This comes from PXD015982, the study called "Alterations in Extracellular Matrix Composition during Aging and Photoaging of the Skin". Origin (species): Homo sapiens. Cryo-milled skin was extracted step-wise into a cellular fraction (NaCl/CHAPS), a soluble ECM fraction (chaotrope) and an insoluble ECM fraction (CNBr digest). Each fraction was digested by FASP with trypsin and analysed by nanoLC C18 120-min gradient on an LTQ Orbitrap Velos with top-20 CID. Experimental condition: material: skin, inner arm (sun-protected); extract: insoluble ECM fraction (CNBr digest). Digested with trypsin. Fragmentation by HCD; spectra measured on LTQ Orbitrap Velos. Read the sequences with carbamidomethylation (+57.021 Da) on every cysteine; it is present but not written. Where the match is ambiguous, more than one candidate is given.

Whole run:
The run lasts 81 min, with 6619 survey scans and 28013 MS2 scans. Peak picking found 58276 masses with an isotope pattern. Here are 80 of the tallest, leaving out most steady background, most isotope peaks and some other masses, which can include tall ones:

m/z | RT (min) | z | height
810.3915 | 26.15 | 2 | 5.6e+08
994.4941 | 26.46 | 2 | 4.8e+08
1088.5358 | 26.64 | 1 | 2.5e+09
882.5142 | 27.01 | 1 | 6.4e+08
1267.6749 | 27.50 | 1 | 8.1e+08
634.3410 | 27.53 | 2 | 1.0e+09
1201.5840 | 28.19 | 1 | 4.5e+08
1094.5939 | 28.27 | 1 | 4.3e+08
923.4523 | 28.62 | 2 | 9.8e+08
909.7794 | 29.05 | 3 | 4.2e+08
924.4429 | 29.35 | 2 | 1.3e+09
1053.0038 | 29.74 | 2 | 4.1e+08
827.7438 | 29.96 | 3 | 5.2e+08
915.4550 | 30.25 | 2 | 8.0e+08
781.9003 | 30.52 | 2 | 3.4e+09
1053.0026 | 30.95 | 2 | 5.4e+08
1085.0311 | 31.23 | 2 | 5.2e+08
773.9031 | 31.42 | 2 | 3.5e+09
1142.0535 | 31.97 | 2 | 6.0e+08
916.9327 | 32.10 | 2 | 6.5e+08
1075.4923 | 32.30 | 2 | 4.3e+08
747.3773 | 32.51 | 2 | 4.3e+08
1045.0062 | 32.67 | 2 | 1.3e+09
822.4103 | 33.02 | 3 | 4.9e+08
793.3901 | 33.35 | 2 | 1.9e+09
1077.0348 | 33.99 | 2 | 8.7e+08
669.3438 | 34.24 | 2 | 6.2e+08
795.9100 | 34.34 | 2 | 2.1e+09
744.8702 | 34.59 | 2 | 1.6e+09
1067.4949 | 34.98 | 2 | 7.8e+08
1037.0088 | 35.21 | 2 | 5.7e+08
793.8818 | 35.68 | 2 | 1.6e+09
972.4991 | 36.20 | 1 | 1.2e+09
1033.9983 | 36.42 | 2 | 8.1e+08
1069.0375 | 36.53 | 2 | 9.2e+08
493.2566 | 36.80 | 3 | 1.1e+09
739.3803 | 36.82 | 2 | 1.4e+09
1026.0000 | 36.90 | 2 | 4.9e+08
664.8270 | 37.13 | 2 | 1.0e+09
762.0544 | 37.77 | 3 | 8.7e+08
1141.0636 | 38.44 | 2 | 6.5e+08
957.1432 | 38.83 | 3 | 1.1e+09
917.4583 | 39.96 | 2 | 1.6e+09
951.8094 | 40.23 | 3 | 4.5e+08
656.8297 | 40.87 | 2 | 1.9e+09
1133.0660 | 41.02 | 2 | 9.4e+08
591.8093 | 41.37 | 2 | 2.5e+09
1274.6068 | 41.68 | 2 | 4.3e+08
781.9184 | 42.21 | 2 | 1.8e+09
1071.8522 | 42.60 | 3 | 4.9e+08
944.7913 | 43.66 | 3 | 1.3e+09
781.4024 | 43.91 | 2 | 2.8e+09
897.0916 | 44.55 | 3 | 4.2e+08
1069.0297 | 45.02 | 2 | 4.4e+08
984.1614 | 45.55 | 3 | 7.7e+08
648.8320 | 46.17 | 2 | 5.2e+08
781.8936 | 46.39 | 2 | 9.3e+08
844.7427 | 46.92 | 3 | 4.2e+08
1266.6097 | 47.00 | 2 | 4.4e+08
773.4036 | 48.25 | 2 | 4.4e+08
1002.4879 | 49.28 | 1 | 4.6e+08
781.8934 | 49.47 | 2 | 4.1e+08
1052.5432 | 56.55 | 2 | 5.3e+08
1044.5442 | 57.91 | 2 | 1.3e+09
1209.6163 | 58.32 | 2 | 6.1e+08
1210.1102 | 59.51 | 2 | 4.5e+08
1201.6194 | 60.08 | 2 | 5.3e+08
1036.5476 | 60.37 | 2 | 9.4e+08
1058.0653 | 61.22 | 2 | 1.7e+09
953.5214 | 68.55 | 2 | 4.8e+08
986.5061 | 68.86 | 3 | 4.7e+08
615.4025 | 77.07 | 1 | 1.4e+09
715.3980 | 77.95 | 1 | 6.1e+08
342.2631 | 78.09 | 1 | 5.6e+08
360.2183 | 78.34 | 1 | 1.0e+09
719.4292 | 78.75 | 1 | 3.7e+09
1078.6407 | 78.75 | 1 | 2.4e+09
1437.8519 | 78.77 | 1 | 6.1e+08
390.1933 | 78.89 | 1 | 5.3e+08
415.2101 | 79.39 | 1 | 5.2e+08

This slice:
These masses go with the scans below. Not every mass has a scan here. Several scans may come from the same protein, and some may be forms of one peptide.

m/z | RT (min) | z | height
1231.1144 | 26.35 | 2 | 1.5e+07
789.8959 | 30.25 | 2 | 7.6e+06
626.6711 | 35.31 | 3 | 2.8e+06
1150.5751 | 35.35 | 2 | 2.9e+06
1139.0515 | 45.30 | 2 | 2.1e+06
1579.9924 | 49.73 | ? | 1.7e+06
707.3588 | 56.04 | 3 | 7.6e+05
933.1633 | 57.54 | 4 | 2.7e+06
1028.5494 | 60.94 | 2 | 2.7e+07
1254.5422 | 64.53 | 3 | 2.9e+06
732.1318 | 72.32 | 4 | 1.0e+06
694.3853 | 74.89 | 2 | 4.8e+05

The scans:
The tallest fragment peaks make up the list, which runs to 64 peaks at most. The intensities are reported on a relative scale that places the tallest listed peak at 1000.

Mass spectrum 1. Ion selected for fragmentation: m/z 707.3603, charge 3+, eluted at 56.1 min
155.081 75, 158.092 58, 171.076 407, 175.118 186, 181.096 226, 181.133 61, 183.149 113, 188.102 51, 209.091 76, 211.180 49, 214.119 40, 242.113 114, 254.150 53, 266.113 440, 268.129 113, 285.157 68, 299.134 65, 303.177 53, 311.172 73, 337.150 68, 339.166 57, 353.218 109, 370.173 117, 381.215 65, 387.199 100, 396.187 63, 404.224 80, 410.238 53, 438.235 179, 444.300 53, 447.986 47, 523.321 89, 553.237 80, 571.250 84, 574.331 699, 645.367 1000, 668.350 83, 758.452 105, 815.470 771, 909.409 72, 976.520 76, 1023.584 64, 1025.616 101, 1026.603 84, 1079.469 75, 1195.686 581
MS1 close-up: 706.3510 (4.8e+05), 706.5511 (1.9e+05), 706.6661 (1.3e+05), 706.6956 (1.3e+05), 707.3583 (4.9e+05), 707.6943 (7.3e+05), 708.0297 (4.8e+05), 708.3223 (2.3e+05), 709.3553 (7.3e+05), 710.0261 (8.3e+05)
Plausible peptides:
  GSP[+15.9949]GAQGP[+15.9949]P[+15.9949]GAP[+15.9949]GPLGIAGITGAR (confidence 60%)
  GSP[+15.9949]GAQGPP[+15.9949]GAP[+15.9949]GP[+15.9949]LGIAGITGAR (confidence 10%)
Same sequence; the site is what is uncertain.
Source protein: Collagen alpha-1(III) chain (COL3A1, P02461), if the peptide is right
What each peak is for the leading candidate:
175.12 y1
303.18 y3
404.22 y4
574.33 y6
645.37 y7
758.45 y8
815.47 y9
1025.62 y11
1195.69 y13
571.25 b7
158.09 y1-NH3
387.20 y4-NH3
553.24 b7-H2O
155.08 internal GP
171.08 internal P[+15.9949]G
242.11 internal P[+15.9949]GA
268.13 internal P[+15.9949]GP
299.13 internal QGP[+15.9949]
339.17 internal AP[+15.9949]GP
370.17 internal P[+15.9949]GAQ
381.22 internal P[+15.9949]GPL
438.24 internal P[+15.9949]GPLG

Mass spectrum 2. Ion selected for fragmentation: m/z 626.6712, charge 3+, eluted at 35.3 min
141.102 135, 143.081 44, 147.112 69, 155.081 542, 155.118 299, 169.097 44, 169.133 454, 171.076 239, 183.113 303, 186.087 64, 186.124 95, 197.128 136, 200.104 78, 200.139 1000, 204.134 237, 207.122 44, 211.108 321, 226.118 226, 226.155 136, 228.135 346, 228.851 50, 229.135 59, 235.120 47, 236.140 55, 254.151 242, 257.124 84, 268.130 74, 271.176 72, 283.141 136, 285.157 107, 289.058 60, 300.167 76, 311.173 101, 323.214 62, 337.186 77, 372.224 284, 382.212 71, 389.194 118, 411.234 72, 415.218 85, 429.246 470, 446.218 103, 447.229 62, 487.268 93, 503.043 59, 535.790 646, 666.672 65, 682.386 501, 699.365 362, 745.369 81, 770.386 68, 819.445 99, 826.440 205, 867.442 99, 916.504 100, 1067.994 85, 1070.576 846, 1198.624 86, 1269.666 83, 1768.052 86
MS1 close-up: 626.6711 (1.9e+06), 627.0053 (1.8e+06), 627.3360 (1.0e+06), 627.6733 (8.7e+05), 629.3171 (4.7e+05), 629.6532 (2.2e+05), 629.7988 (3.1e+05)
Plausible peptides:
  NIGPVGAAGAPGPHGPVGPAGK (confidence 99%)
Source protein: Collagen alpha-2(I) chain (COL1A2, P08123)
What each peak is:
147.11 y1
204.13 y2
372.22 y4
429.25 y5
682.39 y8
819.45 y9
916.50 y10
487.27 y11²⁺
1070.58 y12
535.79 y12²⁺
1198.62 y14
1269.67 y15
699.37 y17²⁺
228.14 b2
285.16 b3
382.21 b4
186.12 y2-H2O
211.11 b2-NH3
268.13 b3-NH3
745.37 b18-NH3²⁺
200.14 a2
141.10 internal AP-CO
143.08 internal AA
155.08 internal GP
169.10 internal AP
169.13 internal PV-CO
197.13 internal PV
200.10 internal GAA
207.12 internal PH-CO
226.12 internal GAP
235.12 internal PH
254.15 internal GPV
257.12 internal GAAG
283.14 internal GAPG
311.17 internal GPVG
389.19 internal PGPH

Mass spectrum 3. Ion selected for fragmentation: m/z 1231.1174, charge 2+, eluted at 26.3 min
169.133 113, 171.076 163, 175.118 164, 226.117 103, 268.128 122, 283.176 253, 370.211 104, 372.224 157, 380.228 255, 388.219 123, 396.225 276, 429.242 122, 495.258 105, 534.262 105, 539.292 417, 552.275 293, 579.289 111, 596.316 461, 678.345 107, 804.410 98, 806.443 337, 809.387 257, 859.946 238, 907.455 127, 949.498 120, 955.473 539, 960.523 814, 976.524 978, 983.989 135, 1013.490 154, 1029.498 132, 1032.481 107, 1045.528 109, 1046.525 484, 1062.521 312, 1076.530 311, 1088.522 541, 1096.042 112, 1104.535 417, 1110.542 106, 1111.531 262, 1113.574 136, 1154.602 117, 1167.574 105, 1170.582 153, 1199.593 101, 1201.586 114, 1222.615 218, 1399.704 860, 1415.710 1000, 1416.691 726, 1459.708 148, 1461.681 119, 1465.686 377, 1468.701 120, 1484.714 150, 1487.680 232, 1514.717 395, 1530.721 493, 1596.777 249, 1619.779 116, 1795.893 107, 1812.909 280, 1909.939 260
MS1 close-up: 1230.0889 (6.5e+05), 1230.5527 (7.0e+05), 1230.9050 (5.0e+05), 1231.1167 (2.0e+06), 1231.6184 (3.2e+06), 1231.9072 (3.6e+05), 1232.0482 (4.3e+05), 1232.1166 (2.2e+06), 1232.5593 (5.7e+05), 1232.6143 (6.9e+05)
Plausible peptides:
  GPVGPSGPPGKDGTSGHP[+15.9949]GPIGPP[+15.9949]GPR (confidence 60%)
  GPVGPSGPP[+15.9949]GKDGTSGHPGPIGPP[+15.9949]GPR (confidence 5%)
Same sequence; the site is what is uncertain.
Source protein: Collagen alpha-1(III) chain (COL3A1, P02461), if the peptide is right
What each peak is for the leading candidate:
175.12 y1
539.29 y5
596.32 y6
806.44 y8
976.52 y10
1113.57 y11
1170.58 y12
1415.71 y15
1530.72 y16
1812.91 y19
1909.94 y20
955.47 y20²⁺
983.99 y21²⁺
1104.54 y24²⁺
495.26 b6
552.28 b7
1046.53 b12
579.29 y6-NH3
1795.89 y19-NH3
1096.04 y24-NH3²⁺
534.26 b7-H2O
1029.50 b12-NH3
1468.70 b17-NH3
1222.62 precursor-NH3²⁺
171.08 internal P[+15.9949]G
268.13 internal P[+15.9949]GP
283.18 internal PGK
380.23 internal PPGK

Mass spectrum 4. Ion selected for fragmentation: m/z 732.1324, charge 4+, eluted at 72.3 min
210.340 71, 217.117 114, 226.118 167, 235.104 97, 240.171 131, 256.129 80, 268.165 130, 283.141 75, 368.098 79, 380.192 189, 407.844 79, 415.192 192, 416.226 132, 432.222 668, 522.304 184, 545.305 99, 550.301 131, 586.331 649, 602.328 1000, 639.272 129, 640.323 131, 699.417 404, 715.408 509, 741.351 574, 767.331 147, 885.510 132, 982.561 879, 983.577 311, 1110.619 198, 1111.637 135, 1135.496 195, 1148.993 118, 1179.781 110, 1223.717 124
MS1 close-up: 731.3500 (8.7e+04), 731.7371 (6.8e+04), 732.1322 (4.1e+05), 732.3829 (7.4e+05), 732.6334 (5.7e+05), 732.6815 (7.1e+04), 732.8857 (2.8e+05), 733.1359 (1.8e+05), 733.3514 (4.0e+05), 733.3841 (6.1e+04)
Plausible peptides:
  GPSGEAGTAGPP[+15.9949]GTPGPQGLLGAPGILGLP[+15.9949]GSR (confidence 30%)
  GPSGEAGTAGPPGTP[+15.9949]GPQGLLGAPGILGLP[+15.9949]GSR (confidence 10%)
Same sequence; the site is what is uncertain.
Source protein: Collagen alpha-2(I) chain (COL1A2, P08123), if the peptide is right
What each peak is for the leading candidate:
432.22 y4
545.31 y5
602.33 y6
715.41 y7
885.51 y9
982.56 y10
1110.62 y12
1223.72 y13
415.19 y4-NH3
639.27 b8-H2O
767.33 b10-H2O
1135.50 b14-H2O
226.12 internal PQ
256.13 internal GTP
268.17 internal PGI
283.14 internal GPQ
380.19 internal PGPQ
550.30 internal PGPQGL

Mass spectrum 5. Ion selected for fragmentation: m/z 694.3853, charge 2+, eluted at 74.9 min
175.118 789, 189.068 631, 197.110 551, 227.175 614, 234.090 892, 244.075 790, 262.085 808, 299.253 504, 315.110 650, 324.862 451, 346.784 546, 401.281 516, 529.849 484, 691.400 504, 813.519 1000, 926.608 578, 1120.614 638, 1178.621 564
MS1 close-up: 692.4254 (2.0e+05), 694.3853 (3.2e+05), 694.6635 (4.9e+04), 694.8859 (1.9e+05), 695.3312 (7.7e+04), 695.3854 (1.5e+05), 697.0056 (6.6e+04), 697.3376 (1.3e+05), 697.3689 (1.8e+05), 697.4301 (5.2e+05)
Plausible peptides:
  CTAELGELLLLR (confidence 90%)
Source protein: Hydroperoxide isomerase ALOXE3 (ALOXE3, Q9BYJ1)
What each peak is:
175.12 y1
401.28 y3
813.52 y7
926.61 y8
262.09 b2
244.08 b2-H2O
315.11 b3-H2O
234.09 a2
227.18 internal LL

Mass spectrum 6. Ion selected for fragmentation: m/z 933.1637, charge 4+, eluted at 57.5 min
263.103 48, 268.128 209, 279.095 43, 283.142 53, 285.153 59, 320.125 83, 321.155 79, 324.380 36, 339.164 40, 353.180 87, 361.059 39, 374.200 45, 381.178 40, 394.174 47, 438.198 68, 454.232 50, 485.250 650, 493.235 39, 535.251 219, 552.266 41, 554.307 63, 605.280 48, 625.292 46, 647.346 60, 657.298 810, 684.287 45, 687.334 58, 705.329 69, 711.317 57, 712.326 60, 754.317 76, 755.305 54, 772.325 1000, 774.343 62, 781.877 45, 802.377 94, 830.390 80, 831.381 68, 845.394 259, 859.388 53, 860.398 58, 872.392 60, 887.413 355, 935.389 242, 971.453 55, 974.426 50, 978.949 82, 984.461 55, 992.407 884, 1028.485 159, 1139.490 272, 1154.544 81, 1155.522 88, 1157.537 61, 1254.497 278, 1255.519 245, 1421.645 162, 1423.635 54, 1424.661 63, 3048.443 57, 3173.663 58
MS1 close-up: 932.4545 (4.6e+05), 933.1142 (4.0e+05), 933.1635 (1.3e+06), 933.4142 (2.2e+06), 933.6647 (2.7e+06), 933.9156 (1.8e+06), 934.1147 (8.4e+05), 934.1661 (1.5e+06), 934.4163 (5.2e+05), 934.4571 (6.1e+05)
Plausible peptides:
  GPQGHQGPAGPP[+15.9949]GPP[+15.9949]GP[+15.9949]P[+15.9949]GPPGVSGGGYDFGYDGDFYR (confidence 15%)
  GPQGHQGPAGPP[+15.9949]GP[+15.9949]PGPP[+15.9949]GPP[+15.9949]GVSGGGYDFGYDGDFYR (confidence 15%)
Same sequence; the site is what is uncertain.
Source protein: Collagen alpha-2(I) chain (COL1A2, P08123), if the peptide is right
What each peak is for the leading candidate:
485.25 y3
657.30 y5
772.33 y6
935.39 y7
992.41 y8
1139.49 y9
1254.50 y10
283.14 b3
605.28 b6
830.39 b9
887.41 b10
984.46 b11
1154.54 b13
1421.65 b16
711.32 b16²⁺
321.16 y2-NH3
754.32 y6-H2O
755.31 y6-NH3
263.10 internal DF
268.13 internal GPP[+15.9949]
279.10 internal YD
320.13 internal DFG
339.16 internal AGPP[+15.9949]
381.18 internal P[+15.9949]GPP[+15.9949]
438.20 internal P[+15.9949]GPP[+15.9949]G
535.25 internal PP[+15.9949]GPP[+15.9949]G

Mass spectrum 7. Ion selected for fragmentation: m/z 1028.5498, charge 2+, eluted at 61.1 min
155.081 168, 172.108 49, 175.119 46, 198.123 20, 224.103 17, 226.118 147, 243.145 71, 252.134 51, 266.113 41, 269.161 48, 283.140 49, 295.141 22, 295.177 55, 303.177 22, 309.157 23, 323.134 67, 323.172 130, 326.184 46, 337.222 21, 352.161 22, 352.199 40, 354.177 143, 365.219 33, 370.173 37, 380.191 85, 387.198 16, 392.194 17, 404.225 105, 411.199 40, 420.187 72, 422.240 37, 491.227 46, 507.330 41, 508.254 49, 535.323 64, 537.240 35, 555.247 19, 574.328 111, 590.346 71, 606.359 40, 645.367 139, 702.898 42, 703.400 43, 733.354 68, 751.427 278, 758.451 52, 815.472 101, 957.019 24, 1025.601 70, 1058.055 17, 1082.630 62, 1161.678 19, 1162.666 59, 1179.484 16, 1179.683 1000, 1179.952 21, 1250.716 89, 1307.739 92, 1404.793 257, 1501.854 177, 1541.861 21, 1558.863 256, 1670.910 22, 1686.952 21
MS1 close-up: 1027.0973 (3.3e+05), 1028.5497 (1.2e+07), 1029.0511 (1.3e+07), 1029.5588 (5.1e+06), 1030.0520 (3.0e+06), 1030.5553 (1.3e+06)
Plausible peptides:
  GSPGAQGPPGAPGPLGIAGITGAR (confidence 99%)
Source protein: Collagen alpha-1(III) chain (COL3A1, P02461)
What each peak is:
175.12 y1
303.18 y3
404.23 y4
574.33 y6
645.37 y7
758.45 y8
815.47 y9
1025.60 y11
1082.63 y12
1179.68 y13
590.35 y13²⁺
1250.72 y14
1307.74 y15
1404.79 y16
702.90 y16²⁺
1501.85 y17
751.43 y17²⁺
1558.86 y18
370.17 b5
555.25 b7
387.20 y4-NH3
1161.68 y13-H2O
1162.67 y13-NH3
1541.86 y18-NH3
224.10 b3-H2O
352.16 b5-H2O
537.24 b7-H2O
155.08 internal PG
226.12 internal PGA
252.13 internal GPP
283.14 internal QGP
309.16 internal GPPG
323.17 internal PPGA
354.18 internal PGAQ
365.22 internal PGPL
380.19 internal QGPP
411.20 internal PGAQG
422.24 internal PGPLG
508.25 internal PGAQGP
535.32 internal PGPLGI
703.40 y16²⁺ isotope

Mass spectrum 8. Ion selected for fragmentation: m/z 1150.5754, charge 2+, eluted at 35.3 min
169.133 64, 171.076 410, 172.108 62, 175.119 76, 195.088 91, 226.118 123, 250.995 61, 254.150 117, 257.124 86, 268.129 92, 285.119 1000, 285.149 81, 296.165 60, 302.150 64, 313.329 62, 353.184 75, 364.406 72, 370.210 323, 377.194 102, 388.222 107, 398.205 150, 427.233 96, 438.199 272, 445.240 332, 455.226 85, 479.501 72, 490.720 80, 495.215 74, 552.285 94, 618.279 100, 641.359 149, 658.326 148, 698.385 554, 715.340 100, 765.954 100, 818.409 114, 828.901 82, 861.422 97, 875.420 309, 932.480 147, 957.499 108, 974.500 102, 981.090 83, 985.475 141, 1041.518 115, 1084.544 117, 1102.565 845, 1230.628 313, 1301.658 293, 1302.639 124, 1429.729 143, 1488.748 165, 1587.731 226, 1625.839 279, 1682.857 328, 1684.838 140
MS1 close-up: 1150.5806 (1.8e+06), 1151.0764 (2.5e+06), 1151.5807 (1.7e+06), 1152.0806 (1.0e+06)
Plausible peptides:
  GYP[+15.9949]GNIGPVGAAGAP[+15.9949]GPHGPVGP[+15.9949]AGK (confidence 35%)
Source protein: Collagen alpha-2(I) chain (COL1A2, P08123), if the peptide is right
What each peak is:
388.22 y4
445.24 y5
641.36 y7
698.39 y8
932.48 y10
1102.57 y12
1230.63 y14
1301.66 y15
1429.73 y17
1625.84 y19
1682.86 y20
618.28 b6
370.21 y4-H2O
818.41 y9-NH3
254.15 internal GPV
257.12 internal GAAG
268.13 internal P[+15.9949]GP
285.12 internal P[+15.9949]GN
398.21 internal P[+15.9949]GNI
455.23 internal P[+15.9949]GNIG

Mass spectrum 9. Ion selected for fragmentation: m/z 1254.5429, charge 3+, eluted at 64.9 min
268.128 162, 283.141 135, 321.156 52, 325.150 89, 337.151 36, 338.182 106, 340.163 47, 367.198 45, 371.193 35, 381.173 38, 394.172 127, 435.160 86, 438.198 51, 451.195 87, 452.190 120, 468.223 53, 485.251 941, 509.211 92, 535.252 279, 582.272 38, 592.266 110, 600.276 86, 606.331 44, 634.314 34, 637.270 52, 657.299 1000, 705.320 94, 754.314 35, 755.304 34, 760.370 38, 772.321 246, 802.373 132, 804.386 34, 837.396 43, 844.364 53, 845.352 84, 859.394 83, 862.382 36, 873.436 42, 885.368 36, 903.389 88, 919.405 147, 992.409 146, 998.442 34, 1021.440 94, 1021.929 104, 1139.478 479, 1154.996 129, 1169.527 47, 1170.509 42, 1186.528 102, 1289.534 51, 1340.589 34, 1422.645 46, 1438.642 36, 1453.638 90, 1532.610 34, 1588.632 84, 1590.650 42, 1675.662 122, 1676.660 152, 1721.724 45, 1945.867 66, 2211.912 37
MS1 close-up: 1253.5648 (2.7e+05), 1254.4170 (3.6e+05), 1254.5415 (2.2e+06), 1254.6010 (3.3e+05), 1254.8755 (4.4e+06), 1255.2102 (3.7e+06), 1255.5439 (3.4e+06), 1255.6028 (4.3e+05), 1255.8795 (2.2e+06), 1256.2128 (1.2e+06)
Plausible peptides:
  GPQGH[+15.9949]QGP[+15.9949]AGPP[+15.9949]GP[+15.9949]PGPP[+15.9949]GP[+15.9949]PGVSGGGYDFGYDGDFYR (confidence 20%)
  GP[+15.9949]QGHQGP[+15.9949]AGPP[+15.9949]GP[+15.9949]PGPP[+15.9949]GP[+15.9949]PGVSGGGYDFGYDGDFYR (confidence 15%)
Same sequence; the site is what is uncertain.
Source protein: Collagen alpha-2(I) chain (COL1A2, P08123), if the peptide is right
What each peak is for the leading candidate:
338.18 y2
485.25 y3
600.28 y4
657.30 y5
772.32 y6
992.41 y8
1139.48 y9
1588.63 y14
1675.66 y15
1021.44 y19²⁺
2211.91 y21
1155.00 y22²⁺
283.14 b3
340.16 b4
862.38 b9
919.41 b10
1186.53 b13
1453.64 b16
321.16 y2-NH3
468.22 y3-NH3
582.27 y4-H2O
754.31 y6-H2O
755.30 y6-NH3
844.36 b9-H2O
845.35 b9-NH3
451.20 b10-H2O²⁺
998.44 b11-H2O
268.13 internal GPP[+15.9949]
325.15 internal GPP[+15.9949]G
367.20 internal P[+15.9949]PGV
438.20 internal P[+15.9949]GP[+15.9949]PG
452.19 internal H[+15.9949]QGP[+15.9949]
535.25 internal PP[+15.9949]GP[+15.9949]PG
1676.66 y15 isotope

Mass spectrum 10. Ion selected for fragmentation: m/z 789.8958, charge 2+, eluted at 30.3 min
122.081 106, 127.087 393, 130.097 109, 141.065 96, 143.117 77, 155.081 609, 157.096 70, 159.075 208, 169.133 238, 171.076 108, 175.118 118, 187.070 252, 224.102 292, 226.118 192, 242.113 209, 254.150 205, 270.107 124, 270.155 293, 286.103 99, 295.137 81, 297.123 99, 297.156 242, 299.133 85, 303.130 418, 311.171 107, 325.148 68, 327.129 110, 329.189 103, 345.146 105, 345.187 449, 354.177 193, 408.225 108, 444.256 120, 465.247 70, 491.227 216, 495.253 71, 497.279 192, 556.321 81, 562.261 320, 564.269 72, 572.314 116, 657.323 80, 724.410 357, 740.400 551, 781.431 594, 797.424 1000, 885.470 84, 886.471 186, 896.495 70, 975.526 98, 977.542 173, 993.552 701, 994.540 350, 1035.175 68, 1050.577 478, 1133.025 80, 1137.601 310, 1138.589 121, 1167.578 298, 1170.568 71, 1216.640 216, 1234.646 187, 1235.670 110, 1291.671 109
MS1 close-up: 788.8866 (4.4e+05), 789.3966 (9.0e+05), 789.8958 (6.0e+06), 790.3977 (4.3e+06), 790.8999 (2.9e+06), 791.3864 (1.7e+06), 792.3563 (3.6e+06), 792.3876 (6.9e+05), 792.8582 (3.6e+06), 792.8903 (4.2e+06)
Plausible peptides:
  GETGPSGPVGPAGAVGP[+15.9949]R (confidence 75%)
Source protein: Collagen alpha-2(I) chain (COL1A2, P08123), if the peptide is right
What each peak is:
175.12 y1
345.19 y3
444.26 y4
572.31 y6
740.40 y8
797.42 y9
896.50 y10
993.55 y11
497.28 y11²⁺
1050.58 y12
1137.60 y13
1234.65 y14
1291.67 y15
187.07 b2
345.15 b4
270.16 y2-H2O
1216.64 y14-H2O
270.11 b3-H2O
327.13 b4-H2O
159.08 a2
127.09 internal GP-CO
155.08 internal GP
157.10 internal VG
171.08 internal GP[+15.9949]
224.10 internal GPS-H2O
226.12 internal GPA
242.11 internal GPS
254.15 internal GPV
297.16 internal PAGA
299.13 internal GPSG
311.17 internal GPVG
495.25 internal PSGPVG

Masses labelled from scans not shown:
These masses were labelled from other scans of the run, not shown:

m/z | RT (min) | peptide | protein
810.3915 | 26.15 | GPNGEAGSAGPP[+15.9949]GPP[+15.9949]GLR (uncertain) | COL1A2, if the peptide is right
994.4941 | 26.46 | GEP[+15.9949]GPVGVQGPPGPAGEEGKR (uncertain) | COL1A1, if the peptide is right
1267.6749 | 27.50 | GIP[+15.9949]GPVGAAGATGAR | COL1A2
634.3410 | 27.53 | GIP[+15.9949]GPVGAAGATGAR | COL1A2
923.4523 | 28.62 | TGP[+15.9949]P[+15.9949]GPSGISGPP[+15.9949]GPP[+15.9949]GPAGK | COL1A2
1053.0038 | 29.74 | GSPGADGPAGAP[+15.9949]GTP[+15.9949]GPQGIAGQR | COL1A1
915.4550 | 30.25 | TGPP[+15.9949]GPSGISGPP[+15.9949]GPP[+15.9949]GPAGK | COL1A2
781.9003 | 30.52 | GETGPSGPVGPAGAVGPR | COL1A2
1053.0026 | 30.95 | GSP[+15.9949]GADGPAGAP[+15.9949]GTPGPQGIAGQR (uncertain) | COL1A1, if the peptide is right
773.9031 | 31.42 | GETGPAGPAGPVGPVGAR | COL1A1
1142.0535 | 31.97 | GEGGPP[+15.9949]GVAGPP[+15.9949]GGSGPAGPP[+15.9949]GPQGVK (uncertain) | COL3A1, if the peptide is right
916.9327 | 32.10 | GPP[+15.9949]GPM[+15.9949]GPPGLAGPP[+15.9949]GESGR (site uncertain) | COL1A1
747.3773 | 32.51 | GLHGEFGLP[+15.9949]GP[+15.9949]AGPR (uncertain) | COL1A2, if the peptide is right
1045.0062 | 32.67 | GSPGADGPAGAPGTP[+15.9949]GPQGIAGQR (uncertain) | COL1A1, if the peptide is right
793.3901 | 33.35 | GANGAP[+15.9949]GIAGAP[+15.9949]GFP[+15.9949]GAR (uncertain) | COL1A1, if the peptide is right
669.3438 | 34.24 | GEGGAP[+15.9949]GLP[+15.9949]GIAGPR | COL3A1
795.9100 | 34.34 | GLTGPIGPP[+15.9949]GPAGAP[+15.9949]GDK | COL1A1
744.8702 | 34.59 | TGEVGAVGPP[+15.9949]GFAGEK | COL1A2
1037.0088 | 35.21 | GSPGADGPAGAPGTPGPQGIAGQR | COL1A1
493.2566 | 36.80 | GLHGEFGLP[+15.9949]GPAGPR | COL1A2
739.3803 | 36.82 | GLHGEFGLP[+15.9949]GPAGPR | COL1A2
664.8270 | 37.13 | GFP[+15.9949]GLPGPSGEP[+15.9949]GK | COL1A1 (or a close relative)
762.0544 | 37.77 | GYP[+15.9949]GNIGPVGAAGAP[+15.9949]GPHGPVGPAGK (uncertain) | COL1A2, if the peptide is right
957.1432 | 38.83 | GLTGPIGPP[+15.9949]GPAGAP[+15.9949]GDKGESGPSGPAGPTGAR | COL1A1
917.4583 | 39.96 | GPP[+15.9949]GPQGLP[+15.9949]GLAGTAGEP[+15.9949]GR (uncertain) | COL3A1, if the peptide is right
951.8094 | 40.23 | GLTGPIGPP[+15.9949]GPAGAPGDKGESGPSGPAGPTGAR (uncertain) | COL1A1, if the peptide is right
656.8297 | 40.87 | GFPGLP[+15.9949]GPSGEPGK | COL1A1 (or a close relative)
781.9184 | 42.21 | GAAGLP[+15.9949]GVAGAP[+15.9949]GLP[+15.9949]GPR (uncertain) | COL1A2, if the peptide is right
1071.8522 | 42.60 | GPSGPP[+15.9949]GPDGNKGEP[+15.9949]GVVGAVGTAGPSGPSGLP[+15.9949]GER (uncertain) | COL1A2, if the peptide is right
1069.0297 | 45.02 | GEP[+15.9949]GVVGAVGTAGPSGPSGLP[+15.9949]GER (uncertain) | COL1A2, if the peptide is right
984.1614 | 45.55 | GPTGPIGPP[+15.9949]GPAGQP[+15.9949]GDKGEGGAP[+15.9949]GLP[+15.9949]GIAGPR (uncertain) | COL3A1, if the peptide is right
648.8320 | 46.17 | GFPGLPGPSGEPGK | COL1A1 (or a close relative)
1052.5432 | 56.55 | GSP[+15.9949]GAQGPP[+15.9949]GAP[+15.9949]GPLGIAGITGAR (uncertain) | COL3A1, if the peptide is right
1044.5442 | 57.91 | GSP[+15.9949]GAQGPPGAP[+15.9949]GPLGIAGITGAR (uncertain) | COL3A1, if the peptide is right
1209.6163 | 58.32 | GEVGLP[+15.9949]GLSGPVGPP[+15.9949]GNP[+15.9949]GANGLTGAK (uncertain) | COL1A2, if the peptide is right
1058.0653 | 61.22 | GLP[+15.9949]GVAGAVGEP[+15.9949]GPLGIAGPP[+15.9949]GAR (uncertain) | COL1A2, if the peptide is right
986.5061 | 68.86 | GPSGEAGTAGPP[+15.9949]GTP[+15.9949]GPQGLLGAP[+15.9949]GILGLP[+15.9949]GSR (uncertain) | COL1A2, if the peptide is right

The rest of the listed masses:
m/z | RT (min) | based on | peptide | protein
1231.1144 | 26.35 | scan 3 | GPVGPSGPPGKDGTSGHP[+15.9949]GPIGPP[+15.9949]GPR (uncertain) | COL3A1, if the peptide is right
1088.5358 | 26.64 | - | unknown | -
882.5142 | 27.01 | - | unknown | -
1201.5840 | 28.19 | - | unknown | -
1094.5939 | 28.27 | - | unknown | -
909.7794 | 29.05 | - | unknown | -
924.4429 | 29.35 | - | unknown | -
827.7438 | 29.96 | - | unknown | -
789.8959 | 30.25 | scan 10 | GETGPSGPVGPAGAVGP[+15.9949]R (uncertain) | COL1A2, if the peptide is right
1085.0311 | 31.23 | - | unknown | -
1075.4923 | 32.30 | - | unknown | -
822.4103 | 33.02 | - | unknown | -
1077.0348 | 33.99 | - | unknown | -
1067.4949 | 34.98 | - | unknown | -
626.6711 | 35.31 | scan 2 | NIGPVGAAGAPGPHGPVGPAGK | COL1A2
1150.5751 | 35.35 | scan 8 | GYP[+15.9949]GNIGPVGAAGAP[+15.9949]GPHGPVGP[+15.9949]AGK (only a guess) | COL1A2, if the peptide is right
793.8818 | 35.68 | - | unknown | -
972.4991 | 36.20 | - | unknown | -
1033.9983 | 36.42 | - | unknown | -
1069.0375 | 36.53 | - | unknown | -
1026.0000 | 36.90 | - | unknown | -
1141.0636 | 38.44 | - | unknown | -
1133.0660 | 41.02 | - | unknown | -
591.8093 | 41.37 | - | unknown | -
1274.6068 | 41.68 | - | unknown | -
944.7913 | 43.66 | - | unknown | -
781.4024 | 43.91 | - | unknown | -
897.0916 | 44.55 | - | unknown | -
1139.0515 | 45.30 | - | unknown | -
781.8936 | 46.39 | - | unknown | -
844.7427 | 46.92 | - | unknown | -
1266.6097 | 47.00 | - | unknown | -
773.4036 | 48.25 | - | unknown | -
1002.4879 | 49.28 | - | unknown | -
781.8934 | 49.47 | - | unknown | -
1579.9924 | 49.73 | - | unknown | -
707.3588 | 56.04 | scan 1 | GSP[+15.9949]GAQGP[+15.9949]P[+15.9949]GAP[+15.9949]GPLGIAGITGAR (uncertain) | COL3A1, if the peptide is right
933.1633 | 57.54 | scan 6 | GPQGHQGPAGPP[+15.9949]GPP[+15.9949]GP[+15.9949]P[+15.9949]GPPGVSGGGYDFGYDGDFYR (only a guess) | COL1A2, if the peptide is right
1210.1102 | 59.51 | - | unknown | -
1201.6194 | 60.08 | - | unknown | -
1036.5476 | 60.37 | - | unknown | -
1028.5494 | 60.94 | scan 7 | GSPGAQGPPGAPGPLGIAGITGAR | COL3A1
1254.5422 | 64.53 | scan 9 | GPQGH[+15.9949]QGP[+15.9949]AGPP[+15.9949]GP[+15.9949]PGPP[+15.9949]GP[+15.9949]PGVSGGGYDFGYDGDFYR (only a guess) | COL1A2, if the peptide is right
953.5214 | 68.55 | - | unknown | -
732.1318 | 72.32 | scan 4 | GPSGEAGTAGPP[+15.9949]GTPGPQGLLGAPGILGLP[+15.9949]GSR (only a guess) | COL1A2, if the peptide is right
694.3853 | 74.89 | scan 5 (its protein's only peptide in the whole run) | CTAELGELLLLR | ALOXE3 (rests on one peptide)
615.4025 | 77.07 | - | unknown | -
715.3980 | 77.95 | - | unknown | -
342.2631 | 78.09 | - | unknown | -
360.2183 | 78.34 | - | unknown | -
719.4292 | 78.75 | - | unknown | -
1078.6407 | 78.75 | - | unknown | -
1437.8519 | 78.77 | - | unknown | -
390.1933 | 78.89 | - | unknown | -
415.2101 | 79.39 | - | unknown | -